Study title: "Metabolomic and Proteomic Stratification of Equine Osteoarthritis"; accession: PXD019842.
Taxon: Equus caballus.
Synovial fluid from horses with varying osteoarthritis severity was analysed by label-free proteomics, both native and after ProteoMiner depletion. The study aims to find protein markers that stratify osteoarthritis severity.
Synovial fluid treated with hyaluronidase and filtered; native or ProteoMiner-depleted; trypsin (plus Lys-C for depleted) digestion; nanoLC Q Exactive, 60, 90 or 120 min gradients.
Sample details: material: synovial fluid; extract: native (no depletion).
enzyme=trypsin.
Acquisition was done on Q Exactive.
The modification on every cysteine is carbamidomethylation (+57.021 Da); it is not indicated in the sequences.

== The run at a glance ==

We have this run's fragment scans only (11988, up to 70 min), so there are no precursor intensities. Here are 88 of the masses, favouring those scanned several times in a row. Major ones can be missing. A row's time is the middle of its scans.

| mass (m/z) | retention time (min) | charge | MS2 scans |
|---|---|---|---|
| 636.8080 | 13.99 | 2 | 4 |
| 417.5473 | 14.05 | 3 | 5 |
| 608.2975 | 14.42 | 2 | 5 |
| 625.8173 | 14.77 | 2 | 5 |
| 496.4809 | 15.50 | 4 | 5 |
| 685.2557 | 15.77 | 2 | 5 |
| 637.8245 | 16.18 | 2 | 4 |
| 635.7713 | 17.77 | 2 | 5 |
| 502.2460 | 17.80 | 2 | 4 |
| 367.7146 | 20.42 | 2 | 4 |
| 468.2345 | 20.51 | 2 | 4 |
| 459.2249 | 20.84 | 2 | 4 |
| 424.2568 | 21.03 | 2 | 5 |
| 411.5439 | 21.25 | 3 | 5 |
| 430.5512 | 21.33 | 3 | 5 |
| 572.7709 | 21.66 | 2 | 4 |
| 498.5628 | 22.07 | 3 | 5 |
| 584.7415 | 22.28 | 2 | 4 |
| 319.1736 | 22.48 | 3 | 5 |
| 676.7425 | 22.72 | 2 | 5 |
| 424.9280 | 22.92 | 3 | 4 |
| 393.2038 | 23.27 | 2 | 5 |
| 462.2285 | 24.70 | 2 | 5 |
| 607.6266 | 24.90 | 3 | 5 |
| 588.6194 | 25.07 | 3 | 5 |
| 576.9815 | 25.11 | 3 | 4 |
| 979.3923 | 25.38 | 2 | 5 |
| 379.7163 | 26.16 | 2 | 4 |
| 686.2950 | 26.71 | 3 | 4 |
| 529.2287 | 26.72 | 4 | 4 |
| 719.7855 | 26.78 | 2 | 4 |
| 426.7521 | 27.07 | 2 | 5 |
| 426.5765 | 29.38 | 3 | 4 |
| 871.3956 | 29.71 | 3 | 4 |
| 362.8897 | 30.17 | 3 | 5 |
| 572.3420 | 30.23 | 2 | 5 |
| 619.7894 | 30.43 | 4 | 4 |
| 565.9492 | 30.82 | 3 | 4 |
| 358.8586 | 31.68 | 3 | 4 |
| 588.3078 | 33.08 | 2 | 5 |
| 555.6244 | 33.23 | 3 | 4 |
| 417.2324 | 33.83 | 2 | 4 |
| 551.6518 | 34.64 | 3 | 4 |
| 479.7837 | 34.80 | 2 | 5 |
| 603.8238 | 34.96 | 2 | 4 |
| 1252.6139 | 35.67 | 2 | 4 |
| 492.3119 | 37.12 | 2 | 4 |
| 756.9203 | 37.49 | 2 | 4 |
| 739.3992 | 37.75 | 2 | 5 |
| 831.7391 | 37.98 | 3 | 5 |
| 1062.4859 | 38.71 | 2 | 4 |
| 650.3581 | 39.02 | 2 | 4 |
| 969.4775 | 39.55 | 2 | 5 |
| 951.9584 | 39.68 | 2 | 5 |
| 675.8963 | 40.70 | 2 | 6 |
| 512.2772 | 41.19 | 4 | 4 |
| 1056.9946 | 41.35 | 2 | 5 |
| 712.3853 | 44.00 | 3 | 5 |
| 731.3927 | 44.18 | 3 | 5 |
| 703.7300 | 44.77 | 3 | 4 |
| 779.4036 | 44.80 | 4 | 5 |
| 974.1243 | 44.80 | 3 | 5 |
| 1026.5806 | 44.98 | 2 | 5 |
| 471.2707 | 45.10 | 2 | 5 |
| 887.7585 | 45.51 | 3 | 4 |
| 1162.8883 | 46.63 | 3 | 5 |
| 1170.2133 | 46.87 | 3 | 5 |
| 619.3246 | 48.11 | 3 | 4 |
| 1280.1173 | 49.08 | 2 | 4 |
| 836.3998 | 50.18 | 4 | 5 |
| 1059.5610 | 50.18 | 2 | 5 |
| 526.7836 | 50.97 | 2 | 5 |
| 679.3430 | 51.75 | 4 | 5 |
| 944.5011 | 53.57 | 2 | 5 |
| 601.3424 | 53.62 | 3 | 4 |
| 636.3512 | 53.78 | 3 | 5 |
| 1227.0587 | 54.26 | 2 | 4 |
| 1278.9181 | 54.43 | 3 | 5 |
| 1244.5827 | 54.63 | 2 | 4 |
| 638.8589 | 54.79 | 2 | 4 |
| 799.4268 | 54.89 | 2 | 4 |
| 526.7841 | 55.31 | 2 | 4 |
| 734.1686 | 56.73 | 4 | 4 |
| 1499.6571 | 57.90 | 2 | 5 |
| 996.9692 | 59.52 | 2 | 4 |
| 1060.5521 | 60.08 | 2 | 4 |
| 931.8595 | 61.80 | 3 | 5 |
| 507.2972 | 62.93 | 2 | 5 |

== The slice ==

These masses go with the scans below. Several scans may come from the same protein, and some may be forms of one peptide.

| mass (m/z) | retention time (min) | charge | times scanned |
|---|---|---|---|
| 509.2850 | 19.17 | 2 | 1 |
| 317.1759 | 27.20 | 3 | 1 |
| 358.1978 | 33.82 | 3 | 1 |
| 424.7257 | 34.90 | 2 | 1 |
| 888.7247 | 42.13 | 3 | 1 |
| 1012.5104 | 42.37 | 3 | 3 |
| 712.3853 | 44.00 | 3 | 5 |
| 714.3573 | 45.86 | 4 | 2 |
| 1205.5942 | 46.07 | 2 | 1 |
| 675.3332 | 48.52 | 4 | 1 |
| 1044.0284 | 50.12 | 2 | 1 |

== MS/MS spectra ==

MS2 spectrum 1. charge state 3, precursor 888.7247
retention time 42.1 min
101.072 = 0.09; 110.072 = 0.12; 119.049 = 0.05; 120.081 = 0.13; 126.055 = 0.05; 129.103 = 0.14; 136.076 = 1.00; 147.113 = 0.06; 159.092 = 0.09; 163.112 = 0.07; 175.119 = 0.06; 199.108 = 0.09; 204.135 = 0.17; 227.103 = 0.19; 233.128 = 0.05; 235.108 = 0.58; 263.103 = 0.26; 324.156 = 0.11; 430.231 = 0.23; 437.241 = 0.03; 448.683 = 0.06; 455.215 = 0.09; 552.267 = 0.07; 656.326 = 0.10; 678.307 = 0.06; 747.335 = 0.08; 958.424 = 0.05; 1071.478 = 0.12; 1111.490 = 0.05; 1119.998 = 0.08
Marked peaks:
| m/z | ion |
|---|---|
| 147.11 | y1 |
| 204.14 | y2 |
| 430.23 | y4 |
| 656.33 | y6 |
| 958.42 | y16^2 |
| 1071.48 | y18^2 |
| 1120.00 | y19^2 |
| 263.10 | b2 |
| 129.10 | y1-H2O |
| 1111.49 | y19-NH3^2 |
| 235.11 | a2 |
| 199.11 | internal-PE-CO |
| 227.10 | internal-PE |
| 324.16 | internal-PPE |
| 437.24 | internal-PPEI |
| 101.07 | Imm-Q |
| 110.07 | Imm-H |
| 120.08 | Imm-F |
| 136.08 | Imm-Y |
| 159.09 | Imm-W |
Assignment: DFYPPEIDVEWQSNEHPEPEGK + a sodium ion in place of a proton (+21.982 Da) (site open) [40%]

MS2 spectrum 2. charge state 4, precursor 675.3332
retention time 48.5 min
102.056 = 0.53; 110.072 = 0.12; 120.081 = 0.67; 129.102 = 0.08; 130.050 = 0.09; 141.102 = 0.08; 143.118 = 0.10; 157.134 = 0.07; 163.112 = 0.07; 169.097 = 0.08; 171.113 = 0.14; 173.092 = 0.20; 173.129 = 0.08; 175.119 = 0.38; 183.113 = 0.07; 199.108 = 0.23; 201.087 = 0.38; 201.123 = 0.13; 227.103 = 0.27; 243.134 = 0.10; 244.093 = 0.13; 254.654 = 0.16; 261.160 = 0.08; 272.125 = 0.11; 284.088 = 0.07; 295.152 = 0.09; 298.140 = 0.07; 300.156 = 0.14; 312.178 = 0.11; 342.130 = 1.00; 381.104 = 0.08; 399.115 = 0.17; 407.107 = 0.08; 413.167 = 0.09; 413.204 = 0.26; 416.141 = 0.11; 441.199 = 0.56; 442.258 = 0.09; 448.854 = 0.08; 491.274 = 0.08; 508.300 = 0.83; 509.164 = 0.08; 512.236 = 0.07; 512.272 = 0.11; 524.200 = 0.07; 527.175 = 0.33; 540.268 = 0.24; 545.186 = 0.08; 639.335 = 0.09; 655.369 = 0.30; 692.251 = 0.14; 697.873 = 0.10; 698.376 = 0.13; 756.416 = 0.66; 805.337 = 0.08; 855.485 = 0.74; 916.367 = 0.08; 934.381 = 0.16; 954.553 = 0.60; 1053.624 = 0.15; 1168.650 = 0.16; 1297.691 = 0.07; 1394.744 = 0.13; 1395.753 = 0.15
Marked peaks:
| m/z | ion |
|---|---|
| 175.12 | y1 |
| 312.18 | y2 |
| 508.30 | y4 |
| 254.65 | y4^2 |
| 655.37 | y5 |
| 756.42 | y6 |
| 855.49 | y7 |
| 954.55 | y8 |
| 1053.62 | y9 |
| 1168.65 | y10 |
| 1297.69 | y11 |
| 1394.74 | y12 |
| 697.87 | y12^2 |
| 545.19 | b5 |
| 692.25 | b6 |
| 805.34 | b7 |
| 934.38 | b8 |
| 295.15 | y2-NH3 |
| 491.27 | y4-NH3 |
| 284.09 | b3-H2O |
| 399.12 | b4-H2O |
| 527.18 | b5-H2O |
| 916.37 | b8-H2O |
| 102.06 | a1 |
| 141.10 | internal-AP-CO |
| 143.12 | internal-VA-CO |
| 169.10 | internal-AP |
| 171.11 | internal-VA |
| 173.09 | internal-AE-CO |
| 173.13 | internal-VT-CO |
| 183.11 | internal-VT-H2O |
| 199.11 | internal-PE-CO |
| 201.09 | internal-AE |
| 201.12 | internal-VT |
| 227.10 | internal-PE |
| 243.13 | internal-LE |
| 244.09 | internal-DQ |
| 261.16 | internal-FL |
| 272.13 | internal-AEA |
| 298.14 | internal-EAP |
| 300.16 | internal-EVA |
| 342.13 | internal-PED |
| 413.17 | internal-APED |
| 416.14 | internal-GDDQ |
| 441.20 | internal-PEDV |
| 540.27 | internal-PEDVV |
| 639.34 | internal-PEDVVV |
| 110.07 | Imm-H |
| 120.08 | Imm-F |
| 698.38 | y12^2 iso1 |
| 1395.75 | y12 iso1 |
Assignment: EGDDQFLEVAEAPEDVVVTFPVHR [99%]

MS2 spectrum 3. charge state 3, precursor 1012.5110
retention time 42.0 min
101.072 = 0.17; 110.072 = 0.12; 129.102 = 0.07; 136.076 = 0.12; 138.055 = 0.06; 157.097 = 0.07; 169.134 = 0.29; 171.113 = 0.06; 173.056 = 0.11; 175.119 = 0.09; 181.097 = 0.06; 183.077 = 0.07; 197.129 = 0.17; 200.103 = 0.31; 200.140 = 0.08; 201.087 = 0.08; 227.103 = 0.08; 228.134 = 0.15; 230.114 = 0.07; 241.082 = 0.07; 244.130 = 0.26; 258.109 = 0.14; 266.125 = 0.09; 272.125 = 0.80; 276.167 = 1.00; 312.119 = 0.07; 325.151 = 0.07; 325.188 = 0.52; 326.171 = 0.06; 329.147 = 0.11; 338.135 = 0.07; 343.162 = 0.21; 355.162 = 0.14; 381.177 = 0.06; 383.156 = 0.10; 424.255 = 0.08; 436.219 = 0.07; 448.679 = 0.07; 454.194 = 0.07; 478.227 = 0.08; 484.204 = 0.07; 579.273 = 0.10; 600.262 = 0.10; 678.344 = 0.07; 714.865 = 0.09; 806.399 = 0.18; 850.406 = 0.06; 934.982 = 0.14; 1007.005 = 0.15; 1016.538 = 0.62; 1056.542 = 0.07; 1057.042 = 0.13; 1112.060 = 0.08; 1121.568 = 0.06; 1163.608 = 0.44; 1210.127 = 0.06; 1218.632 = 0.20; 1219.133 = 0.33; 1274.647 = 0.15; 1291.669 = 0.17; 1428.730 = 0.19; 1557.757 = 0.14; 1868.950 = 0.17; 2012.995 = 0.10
Marked peaks:
| m/z | ion |
|---|---|
| 175.12 | y1 |
| 276.17 | y2 |
| 478.23 | y4 |
| 579.27 | y5 |
| 678.34 | y6 |
| 806.40 | y8 |
| 1016.54 | y10 |
| 1163.61 | y11 |
| 1291.67 | y12 |
| 1428.73 | y13 |
| 714.87 | y13^2 |
| 1557.76 | y14 |
| 1868.95 | y17 |
| 934.98 | y17^2 |
| 2013.00 | y19 |
| 1007.01 | y19^2 |
| 1056.54 | y20^2 |
| 1218.63 | y23^2 |
| 173.06 | b2 |
| 272.13 | b3 |
| 343.16 | b4 |
| 600.26 | b6 |
| 1274.65 | y12-NH3 |
| 1112.06 | y21-NH3^2 |
| 1210.13 | y23-NH3^2 |
| 325.15 | b4-H2O |
| 454.19 | b5-NH3 |
| 244.13 | a3 |
| 129.10 | internal-GV-CO |
| 157.10 | internal-GV |
| 169.13 | internal-PV-CO |
| 171.11 | internal-VA |
| 197.13 | internal-PV |
| 200.10 | internal-AQ |
| 200.14 | internal-VQ-CO |
| 227.10 | internal-EP |
| 228.13 | internal-VQ |
| 230.11 | internal-QE-CO |
| 258.11 | internal-QE |
| 266.13 | internal-HQ |
| 325.19 | internal-PVQ |
| 326.17 | internal-EPV |
| 329.15 | internal-AQE |
| 355.16 | internal-QEP |
| 424.26 | internal-PVQV |
| 101.07 | Imm-Q |
| 110.07 | Imm-H |
| 1057.04 | y20^2 iso1 |
| 1219.13 | y23^2 iso1 |
Assignment: DGVAQEPVQVGSPTIEHQFPLGAVTSDTR [99%]

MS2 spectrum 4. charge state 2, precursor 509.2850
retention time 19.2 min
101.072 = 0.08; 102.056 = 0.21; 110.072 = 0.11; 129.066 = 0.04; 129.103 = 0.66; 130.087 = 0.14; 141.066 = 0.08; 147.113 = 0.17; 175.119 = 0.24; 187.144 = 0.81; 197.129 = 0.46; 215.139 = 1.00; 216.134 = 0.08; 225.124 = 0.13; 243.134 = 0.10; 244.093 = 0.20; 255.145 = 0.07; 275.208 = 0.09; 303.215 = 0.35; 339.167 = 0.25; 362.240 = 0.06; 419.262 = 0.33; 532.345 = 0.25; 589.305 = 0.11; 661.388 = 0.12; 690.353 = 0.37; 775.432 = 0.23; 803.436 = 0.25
Marked peaks:
| m/z | ion |
|---|---|
| 147.11 | y1 |
| 275.21 | y2 |
| 362.24 | y3 |
| 419.26 | y4 |
| 532.35 | y5 |
| 661.39 | y6 |
| 775.43 | y7 |
| 243.13 | b2 |
| 129.10 | y1-H2O |
| 130.09 | y1-NH3 |
| 225.12 | b2-H2O |
| 339.17 | b3-H2O |
| 102.06 | a1 |
| 215.14 | a2 |
| 216.13 | internal-SK |
| 244.09 | internal-NE |
Assignment: ELNELGSKK [99%]

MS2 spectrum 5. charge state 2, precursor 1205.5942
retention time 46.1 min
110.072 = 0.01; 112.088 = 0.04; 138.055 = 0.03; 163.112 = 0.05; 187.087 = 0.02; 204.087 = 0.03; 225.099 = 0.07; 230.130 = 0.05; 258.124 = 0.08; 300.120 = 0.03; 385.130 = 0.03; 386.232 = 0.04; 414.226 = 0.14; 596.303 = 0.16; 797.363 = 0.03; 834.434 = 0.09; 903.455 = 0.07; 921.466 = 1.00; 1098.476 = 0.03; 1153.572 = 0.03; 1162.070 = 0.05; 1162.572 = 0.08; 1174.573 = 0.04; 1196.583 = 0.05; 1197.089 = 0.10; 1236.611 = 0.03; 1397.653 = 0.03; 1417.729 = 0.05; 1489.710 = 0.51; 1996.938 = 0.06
Marked peaks:
| m/z | ion |
|---|---|
| 921.47 | y9 |
| 1236.61 | y12 |
| 1996.94 | y19 |
| 258.12 | b2 |
| 414.23 | b3 |
| 1174.57 | b10 |
| 1489.71 | b13 |
| 903.46 | y9-H2O |
| 230.13 | a2 |
| 386.23 | a3 |
| 1196.58 | parent-H2O^2 |
| 300.12 | internal-SDP |
| 112.09 | Imm-R-NH3 |
| 1197.09 | parent-H2O^2 iso1 |
Assignment: AWRPTAFQSELSDPVELQVAGS + a sodium ion in place of a proton (+21.982 Da) (site open) [40%]

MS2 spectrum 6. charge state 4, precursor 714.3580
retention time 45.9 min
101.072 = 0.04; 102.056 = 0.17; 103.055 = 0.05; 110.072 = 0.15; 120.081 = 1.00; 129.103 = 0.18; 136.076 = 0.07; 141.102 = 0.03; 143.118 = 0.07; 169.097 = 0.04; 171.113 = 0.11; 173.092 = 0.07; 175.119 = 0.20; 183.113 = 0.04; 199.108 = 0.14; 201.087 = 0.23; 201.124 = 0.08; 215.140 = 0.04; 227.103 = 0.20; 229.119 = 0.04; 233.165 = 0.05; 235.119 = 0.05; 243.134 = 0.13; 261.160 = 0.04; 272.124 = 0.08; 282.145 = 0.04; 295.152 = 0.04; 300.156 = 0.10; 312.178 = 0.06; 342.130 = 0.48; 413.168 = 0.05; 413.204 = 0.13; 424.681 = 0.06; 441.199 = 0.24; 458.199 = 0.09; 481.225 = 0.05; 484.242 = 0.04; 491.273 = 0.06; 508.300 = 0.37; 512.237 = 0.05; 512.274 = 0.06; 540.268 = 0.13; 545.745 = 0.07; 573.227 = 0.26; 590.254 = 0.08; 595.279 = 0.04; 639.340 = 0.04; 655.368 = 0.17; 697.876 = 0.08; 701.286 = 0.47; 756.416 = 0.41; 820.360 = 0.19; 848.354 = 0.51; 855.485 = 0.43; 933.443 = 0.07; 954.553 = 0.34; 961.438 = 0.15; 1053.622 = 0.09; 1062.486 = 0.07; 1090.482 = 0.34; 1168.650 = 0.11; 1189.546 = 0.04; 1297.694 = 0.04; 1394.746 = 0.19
Against scan 2, this peptide measures about 156.10 Da heavier. Recurring here: that scan's y6, y7, y8, y9, y10, y11, y12 and y12^2. Moved by the same mass: scan 2's b5 to 701.29 (b6 here), b6 to 848.35 (b7 here), b7 to 961.44 (b8 here), b8 to 1090.48 (b9 here).
Marked peaks:
| m/z | ion |
|---|---|
| 175.12 | y1 |
| 312.18 | y2 |
| 508.30 | y4 |
| 655.37 | y5 |
| 756.42 | y6 |
| 855.49 | y7 |
| 954.55 | y8 |
| 1053.62 | y9 |
| 1168.65 | y10 |
| 1297.69 | y11 |
| 1394.75 | y12 |
| 697.88 | y12^2 |
| 458.20 | b4 |
| 573.23 | b5 |
| 701.29 | b6 |
| 848.35 | b7 |
| 424.68 | b7^2 |
| 961.44 | b8 |
| 481.23 | b8^2 |
| 1090.48 | b9 |
| 545.75 | b9^2 |
| 1189.55 | b10 |
| 595.28 | b10^2 |
| 295.15 | y2-NH3 |
| 491.27 | y4-NH3 |
| 820.36 | a7 |
| 933.44 | a8 |
| 1062.49 | a9 |
| 141.10 | internal-AP-CO |
| 143.12 | internal-VA-CO |
| 169.10 | internal-AP |
| 171.11 | internal-VA |
| 173.09 | internal-AE-CO |
| 183.11 | internal-VT-H2O |
| 199.11 | internal-PE-CO |
| 201.09 | internal-AE |
| 201.12 | internal-VT |
| 215.14 | internal-LE-CO |
| 227.10 | internal-PE |
| 229.12 | internal-EV |
| 233.17 | internal-FL-CO |
| 243.13 | internal-LE |
| 261.16 | internal-FL |
| 272.12 | internal-AEA |
| 282.15 | internal-EVA-H2O |
| 300.16 | internal-EVA |
| 342.13 | internal-PED |
| 413.17 | internal-APED |
| 441.20 | internal-PEDV |
| 540.27 | internal-PEDVV |
| 639.34 | internal-PEDVVV |
| 101.07 | Imm-Q |
| 102.06 | Imm-E |
| 110.07 | Imm-H |
| 120.08 | Imm-F |
Assignment: REGDDQFLEVAEAPEDVVVTFPVHR [99%]

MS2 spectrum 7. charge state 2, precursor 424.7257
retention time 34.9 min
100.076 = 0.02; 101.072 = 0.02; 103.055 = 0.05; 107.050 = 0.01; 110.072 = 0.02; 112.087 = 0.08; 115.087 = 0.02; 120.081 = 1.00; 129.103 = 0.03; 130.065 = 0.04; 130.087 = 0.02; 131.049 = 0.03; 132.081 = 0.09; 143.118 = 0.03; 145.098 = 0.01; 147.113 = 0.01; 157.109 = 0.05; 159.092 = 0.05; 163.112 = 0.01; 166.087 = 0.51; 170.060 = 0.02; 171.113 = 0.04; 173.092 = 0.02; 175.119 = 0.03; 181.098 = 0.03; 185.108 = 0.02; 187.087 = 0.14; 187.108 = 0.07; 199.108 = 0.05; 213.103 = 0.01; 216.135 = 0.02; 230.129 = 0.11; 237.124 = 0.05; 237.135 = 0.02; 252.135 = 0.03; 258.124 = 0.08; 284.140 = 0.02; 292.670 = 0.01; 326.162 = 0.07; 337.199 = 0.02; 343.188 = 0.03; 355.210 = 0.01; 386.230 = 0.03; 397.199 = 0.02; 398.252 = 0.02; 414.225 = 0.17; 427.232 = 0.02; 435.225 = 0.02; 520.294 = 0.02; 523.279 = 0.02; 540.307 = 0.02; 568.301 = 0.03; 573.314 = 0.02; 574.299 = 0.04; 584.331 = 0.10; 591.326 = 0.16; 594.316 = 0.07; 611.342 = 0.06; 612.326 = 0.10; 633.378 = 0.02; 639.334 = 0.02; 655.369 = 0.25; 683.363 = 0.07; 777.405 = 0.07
Marked peaks:
| m/z | ion |
|---|---|
| 166.09 | y1 |
| 237.12 | y2 |
| 435.23 | y4 |
| 591.33 | y5 |
| 777.41 | y6 |
| 258.12 | b2 |
| 414.23 | b3 |
| 612.33 | b5 |
| 683.36 | b6 |
| 573.31 | y5-H2O |
| 574.30 | y5-NH3 |
| 397.20 | b3-NH3 |
| 594.32 | b5-H2O |
| 230.13 | a2 |
| 386.23 | a3 |
| 584.33 | a5 |
| 655.37 | a6 |
| 145.10 | internal-TA-CO |
| 171.11 | internal-PT-CO |
| 173.09 | internal-TA |
| 181.10 | internal-PT-H2O |
| 199.11 | internal-PT |
| 337.20 | internal-RPT-H2O |
| 343.19 | internal-WR |
| 355.21 | internal-RPT |
| 112.09 | Imm-R-NH3 |
| 120.08 | Imm-F |
| 159.09 | Imm-W |
Assignment: AWRPTAF [95%]

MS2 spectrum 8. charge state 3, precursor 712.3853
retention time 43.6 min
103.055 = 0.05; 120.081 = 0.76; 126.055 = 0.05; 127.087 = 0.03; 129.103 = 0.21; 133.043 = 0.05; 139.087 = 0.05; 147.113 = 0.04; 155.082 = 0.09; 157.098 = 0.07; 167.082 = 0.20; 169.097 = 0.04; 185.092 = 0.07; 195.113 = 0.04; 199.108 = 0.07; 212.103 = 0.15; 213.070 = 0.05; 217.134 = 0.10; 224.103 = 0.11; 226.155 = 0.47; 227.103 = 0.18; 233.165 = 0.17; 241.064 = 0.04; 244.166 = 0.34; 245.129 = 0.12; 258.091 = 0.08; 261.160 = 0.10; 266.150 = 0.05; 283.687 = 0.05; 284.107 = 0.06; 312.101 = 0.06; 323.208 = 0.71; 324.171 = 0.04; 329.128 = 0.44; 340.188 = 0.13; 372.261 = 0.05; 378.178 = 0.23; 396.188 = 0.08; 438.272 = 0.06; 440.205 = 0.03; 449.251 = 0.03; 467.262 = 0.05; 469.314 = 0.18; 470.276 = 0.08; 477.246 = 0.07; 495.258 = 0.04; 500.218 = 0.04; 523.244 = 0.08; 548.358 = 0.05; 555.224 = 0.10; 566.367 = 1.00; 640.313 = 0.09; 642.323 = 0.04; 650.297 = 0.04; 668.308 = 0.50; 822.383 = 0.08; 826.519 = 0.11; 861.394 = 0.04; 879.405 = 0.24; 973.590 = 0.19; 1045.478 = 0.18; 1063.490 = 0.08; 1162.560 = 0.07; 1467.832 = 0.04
Marked peaks:
| m/z | ion |
|---|---|
| 147.11 | y1 |
| 244.17 | y2 |
| 372.26 | y3 |
| 469.31 | y4 |
| 566.37 | y5 |
| 283.69 | y5^2 |
| 826.52 | y7 |
| 973.59 | y8 |
| 1467.83 | y14 |
| 258.09 | b2 |
| 329.13 | b3 |
| 555.22 | b5 |
| 668.31 | b6 |
| 822.38 | b8 |
| 879.41 | b9 |
| 1063.49 | b11 |
| 1162.56 | b12 |
| 129.10 | y1-H2O |
| 226.16 | y2-H2O |
| 650.30 | b6-H2O |
| 861.39 | b9-H2O |
| 1045.48 | b11-H2O |
| 133.04 | a1 |
| 640.31 | a6 |
| 127.09 | internal-PG-CO |
| 155.08 | internal-PG |
| 157.10 | internal-PS-CO |
| 167.08 | internal-PS-H2O |
| 169.10 | internal-PA |
| 185.09 | internal-PS |
| 195.11 | internal-PP |
| 199.11 | internal-PE-CO |
| 212.10 | internal-PGG |
| 217.13 | internal-FP-CO |
| 227.10 | internal-PE |
| 233.17 | internal-FI-CO |
| 245.13 | internal-FP |
| 261.16 | internal-FI |
| 266.15 | internal-PAP |
| 323.21 | internal-PPK |
| 340.19 | internal-PEL |
| 396.19 | internal-PGGPS |
| 470.28 | internal-FPPK |
| 495.26 | internal-PGGPSV |
| 120.08 | Imm-F |
Assignment: CPAPELPGGPSVFIFPPKPK [98%]

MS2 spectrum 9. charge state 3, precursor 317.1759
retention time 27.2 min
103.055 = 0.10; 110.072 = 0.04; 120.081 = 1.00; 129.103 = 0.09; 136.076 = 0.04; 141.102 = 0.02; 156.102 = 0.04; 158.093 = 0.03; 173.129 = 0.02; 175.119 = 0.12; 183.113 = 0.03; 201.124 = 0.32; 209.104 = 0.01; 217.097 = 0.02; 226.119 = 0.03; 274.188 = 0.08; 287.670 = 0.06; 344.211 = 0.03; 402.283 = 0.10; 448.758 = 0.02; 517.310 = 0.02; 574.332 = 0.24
Marked peaks:
| m/z | ion |
|---|---|
| 175.12 | y1 |
| 274.19 | y2 |
| 402.28 | y3 |
| 517.31 | y4 |
| 574.33 | y5 |
| 287.67 | y5^2 |
| 344.21 | y6^2 |
| 158.09 | y1-NH3 |
| 120.08 | Imm-F |
Assignment: FDLGDKVR [99%]

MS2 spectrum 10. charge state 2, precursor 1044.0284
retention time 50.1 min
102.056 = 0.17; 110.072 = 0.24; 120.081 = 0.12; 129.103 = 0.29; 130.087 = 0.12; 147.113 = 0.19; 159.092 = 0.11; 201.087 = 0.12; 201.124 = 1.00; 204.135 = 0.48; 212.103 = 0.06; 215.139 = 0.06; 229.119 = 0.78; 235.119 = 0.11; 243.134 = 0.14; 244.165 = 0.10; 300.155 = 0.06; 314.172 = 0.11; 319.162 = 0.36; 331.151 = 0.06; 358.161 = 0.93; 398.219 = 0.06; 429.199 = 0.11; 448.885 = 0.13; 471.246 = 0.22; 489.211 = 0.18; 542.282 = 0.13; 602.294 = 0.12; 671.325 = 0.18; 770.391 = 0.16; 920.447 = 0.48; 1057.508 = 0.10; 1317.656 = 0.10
Marked peaks:
| m/z | ion |
|---|---|
| 147.11 | y1 |
| 204.14 | y2 |
| 319.16 | y3 |
| 920.45 | y8 |
| 1057.51 | y9 |
| 1317.66 | y11 |
| 229.12 | b2 |
| 358.16 | b3 |
| 471.25 | b4 |
| 542.28 | b5 |
| 671.33 | b6 |
| 770.39 | b7 |
| 129.10 | y1-H2O |
| 130.09 | y1-NH3 |
| 201.12 | a2 |
| 201.09 | internal-AE |
| 212.10 | internal-PN |
| 215.14 | internal-LE-CO |
| 235.12 | internal-HP |
| 243.13 | internal-LE |
| 300.16 | internal-AEV |
| 314.17 | internal-EIA |
| 398.22 | internal-LFH |
| 489.21 | internal-PNYN |
| 602.29 | internal-PNYNI |
| 102.06 | Imm-E |
| 110.07 | Imm-H |
| 120.08 | Imm-F |
Assignment: DLEIAEVLFHPNYNIN[Deamidated]GK [99%]

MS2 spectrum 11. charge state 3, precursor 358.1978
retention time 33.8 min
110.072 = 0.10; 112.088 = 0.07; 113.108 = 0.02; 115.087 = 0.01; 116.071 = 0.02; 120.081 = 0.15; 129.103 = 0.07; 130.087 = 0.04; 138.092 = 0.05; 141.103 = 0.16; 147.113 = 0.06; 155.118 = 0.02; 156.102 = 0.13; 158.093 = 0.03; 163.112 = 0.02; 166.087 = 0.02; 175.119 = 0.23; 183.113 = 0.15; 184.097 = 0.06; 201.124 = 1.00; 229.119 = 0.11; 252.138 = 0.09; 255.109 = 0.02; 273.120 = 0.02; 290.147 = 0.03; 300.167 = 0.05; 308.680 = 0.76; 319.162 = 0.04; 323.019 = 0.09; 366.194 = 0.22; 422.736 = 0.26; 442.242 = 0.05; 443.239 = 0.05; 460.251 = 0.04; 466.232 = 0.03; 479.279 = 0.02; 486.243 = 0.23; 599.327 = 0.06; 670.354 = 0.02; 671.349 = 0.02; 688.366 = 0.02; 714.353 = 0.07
Marked peaks:
| m/z | ion |
|---|---|
| 175.12 | y1 |
| 290.15 | y2 |
| 252.14 | y4^2 |
| 308.68 | y5^2 |
| 366.19 | y6^2 |
| 422.74 | y7^2 |
| 479.28 | y8^2 |
| 229.12 | b2 |
| 158.09 | y1-NH3 |
| 273.12 | y2-NH3 |
| 486.24 | y4-NH3 |
| 599.33 | y5-NH3 |
| 300.17 | y5-NH3^2 |
| 714.35 | y6-NH3 |
| 201.12 | a2 |
| 442.24 | internal-DIGR |
| 112.09 | Imm-R-NH3 |
Assignment: DLLDIGRDR [99%]

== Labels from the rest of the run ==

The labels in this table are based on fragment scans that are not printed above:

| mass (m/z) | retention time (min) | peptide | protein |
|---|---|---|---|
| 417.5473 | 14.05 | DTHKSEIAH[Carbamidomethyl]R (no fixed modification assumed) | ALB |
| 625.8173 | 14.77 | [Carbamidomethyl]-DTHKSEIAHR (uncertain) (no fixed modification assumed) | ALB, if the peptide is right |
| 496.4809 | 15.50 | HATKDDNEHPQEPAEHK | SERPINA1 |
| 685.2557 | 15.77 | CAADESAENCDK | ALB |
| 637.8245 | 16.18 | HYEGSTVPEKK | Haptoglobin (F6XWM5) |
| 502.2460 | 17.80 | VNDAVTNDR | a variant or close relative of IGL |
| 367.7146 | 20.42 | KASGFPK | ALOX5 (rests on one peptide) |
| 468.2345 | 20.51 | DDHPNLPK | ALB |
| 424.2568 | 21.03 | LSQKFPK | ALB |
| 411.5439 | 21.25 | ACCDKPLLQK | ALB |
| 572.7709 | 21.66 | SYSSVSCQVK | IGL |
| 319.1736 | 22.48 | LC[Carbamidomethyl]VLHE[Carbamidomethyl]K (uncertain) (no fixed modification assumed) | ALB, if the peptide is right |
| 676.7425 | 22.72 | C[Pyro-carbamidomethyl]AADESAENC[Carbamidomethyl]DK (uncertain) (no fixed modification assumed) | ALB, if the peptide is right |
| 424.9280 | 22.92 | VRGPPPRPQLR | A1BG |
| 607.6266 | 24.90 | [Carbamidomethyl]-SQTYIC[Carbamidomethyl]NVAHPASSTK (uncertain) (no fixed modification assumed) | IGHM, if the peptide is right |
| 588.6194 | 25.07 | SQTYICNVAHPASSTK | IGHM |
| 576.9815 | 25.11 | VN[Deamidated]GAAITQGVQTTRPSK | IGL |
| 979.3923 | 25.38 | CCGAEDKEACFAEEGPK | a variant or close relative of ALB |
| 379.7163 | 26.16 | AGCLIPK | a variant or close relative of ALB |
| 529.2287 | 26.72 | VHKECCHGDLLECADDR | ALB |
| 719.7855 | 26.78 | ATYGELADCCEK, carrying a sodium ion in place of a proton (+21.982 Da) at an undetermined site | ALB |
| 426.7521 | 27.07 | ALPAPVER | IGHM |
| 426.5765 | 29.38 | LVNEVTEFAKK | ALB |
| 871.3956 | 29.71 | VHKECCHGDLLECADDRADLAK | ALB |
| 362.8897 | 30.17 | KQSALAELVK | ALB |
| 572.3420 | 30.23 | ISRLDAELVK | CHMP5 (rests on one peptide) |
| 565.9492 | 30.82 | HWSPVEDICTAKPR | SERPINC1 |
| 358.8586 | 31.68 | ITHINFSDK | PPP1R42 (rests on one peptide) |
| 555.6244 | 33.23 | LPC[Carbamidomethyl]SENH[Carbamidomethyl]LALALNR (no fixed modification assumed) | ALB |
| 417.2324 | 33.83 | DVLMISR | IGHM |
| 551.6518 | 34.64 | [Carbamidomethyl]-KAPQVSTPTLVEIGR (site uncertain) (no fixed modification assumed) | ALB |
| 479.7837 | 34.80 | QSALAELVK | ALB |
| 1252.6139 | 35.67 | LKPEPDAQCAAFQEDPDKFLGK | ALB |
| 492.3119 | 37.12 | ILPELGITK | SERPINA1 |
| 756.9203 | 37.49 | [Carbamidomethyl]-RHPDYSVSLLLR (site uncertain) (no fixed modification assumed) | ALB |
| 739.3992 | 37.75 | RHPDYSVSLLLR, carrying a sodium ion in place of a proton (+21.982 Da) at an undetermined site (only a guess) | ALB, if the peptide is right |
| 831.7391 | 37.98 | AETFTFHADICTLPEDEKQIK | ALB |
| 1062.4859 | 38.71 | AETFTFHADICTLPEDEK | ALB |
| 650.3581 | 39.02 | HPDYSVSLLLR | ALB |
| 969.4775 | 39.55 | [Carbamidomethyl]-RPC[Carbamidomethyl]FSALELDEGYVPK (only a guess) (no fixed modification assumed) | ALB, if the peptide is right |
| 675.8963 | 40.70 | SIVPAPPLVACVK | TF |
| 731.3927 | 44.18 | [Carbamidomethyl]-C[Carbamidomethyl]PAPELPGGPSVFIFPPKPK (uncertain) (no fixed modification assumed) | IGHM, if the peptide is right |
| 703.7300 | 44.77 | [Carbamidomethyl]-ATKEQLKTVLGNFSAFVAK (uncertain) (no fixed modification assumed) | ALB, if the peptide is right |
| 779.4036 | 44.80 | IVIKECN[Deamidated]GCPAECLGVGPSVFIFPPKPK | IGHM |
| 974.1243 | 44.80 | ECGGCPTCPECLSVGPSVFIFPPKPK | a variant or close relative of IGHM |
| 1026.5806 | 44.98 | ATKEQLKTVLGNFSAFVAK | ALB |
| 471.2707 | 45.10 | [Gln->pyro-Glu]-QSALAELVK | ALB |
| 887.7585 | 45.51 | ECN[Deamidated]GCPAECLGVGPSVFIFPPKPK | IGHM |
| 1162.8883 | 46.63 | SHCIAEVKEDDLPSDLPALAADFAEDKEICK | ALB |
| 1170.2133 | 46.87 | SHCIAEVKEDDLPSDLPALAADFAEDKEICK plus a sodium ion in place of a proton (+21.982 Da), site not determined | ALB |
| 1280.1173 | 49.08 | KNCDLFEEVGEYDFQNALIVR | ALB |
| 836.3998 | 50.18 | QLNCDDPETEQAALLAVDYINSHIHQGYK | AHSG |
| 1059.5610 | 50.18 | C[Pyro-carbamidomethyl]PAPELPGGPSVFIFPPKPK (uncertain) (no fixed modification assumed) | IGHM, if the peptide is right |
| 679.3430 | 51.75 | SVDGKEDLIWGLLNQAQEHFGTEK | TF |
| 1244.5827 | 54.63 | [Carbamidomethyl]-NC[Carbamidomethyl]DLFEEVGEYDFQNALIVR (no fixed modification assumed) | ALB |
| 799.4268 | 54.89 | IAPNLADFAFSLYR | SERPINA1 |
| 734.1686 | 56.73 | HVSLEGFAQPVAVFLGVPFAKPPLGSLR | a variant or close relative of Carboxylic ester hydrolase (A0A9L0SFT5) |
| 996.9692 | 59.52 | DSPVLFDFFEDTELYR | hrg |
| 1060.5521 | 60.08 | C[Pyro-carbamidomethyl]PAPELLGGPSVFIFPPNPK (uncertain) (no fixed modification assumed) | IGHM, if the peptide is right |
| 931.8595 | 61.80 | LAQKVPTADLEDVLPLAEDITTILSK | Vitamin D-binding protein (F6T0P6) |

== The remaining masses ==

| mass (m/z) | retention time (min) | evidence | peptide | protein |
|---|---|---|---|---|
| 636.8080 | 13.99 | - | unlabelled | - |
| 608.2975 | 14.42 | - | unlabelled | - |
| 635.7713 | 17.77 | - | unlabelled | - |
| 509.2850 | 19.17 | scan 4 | ELNELGSKK | Complement C2 (A0A3Q2IDE0) |
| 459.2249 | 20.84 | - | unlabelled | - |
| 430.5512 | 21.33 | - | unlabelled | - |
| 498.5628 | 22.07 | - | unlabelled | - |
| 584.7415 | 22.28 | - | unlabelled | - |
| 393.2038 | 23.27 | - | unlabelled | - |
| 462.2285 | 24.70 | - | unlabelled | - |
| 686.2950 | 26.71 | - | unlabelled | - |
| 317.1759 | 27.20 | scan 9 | FDLGDKVR | Complement C2 (A0A3Q2IDE0) |
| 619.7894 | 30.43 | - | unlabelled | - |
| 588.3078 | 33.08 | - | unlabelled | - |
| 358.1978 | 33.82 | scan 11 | DLLDIGRDR | CFB |
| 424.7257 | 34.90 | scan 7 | AWRPTAF | A1BG |
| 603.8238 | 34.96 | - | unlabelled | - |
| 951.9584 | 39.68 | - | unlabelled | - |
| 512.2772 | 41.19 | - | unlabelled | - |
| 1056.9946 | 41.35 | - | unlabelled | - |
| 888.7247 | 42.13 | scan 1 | DFYPPEIDVEWQSNEHPEPEGK and a sodium ion in place of a proton (+21.982 Da), position not fixed by the fragments (only a guess) | IGHM, if the peptide is right |
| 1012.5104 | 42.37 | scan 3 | DGVAQEPVQVGSPTIEHQFPLGAVTSDTR | A1BG |
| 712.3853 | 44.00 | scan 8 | CPAPELPGGPSVFIFPPKPK | IGHM |
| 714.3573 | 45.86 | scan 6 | REGDDQFLEVAEAPEDVVVTFPVHR | A1BG |
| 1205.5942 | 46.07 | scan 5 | AWRPTAFQSELSDPVELQVAGS + a sodium ion in place of a proton (+21.982 Da) (site open) (only a guess) | A1BG, if the peptide is right |
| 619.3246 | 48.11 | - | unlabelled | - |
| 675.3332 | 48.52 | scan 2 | EGDDQFLEVAEAPEDVVVTFPVHR | A1BG |
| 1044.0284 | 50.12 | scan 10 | DLEIAEVLFHPNYNIN[Deamidated]GK | CFB |
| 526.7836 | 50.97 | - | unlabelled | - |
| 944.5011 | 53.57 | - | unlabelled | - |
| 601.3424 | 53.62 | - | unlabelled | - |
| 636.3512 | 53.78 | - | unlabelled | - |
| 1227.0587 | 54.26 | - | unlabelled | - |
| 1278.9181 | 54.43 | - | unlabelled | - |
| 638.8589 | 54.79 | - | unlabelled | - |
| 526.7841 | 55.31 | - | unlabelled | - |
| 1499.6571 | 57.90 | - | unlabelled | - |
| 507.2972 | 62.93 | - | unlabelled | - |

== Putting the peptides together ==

- Scans 2, 3, 6 and 7: 4 peptides of Alpha-1-B glycoprotein (A1BG, F6VJR6). These scans cover residues 63-91, 155-179 and 485-491 of its 506 residues. Scan 5 may belong here too.
- Scans 4 and 9: 2 peptides of Complement C2 (C2, A0A3Q2IDE0). These scans cover residues 35-42 and 290-298 of its 619 residues.
- Scans 10 and 11: 2 peptides of Complement factor B (CFB, A0A3Q2IDD2). These scans cover residues 407-415 and 547-564 of its 768 residues.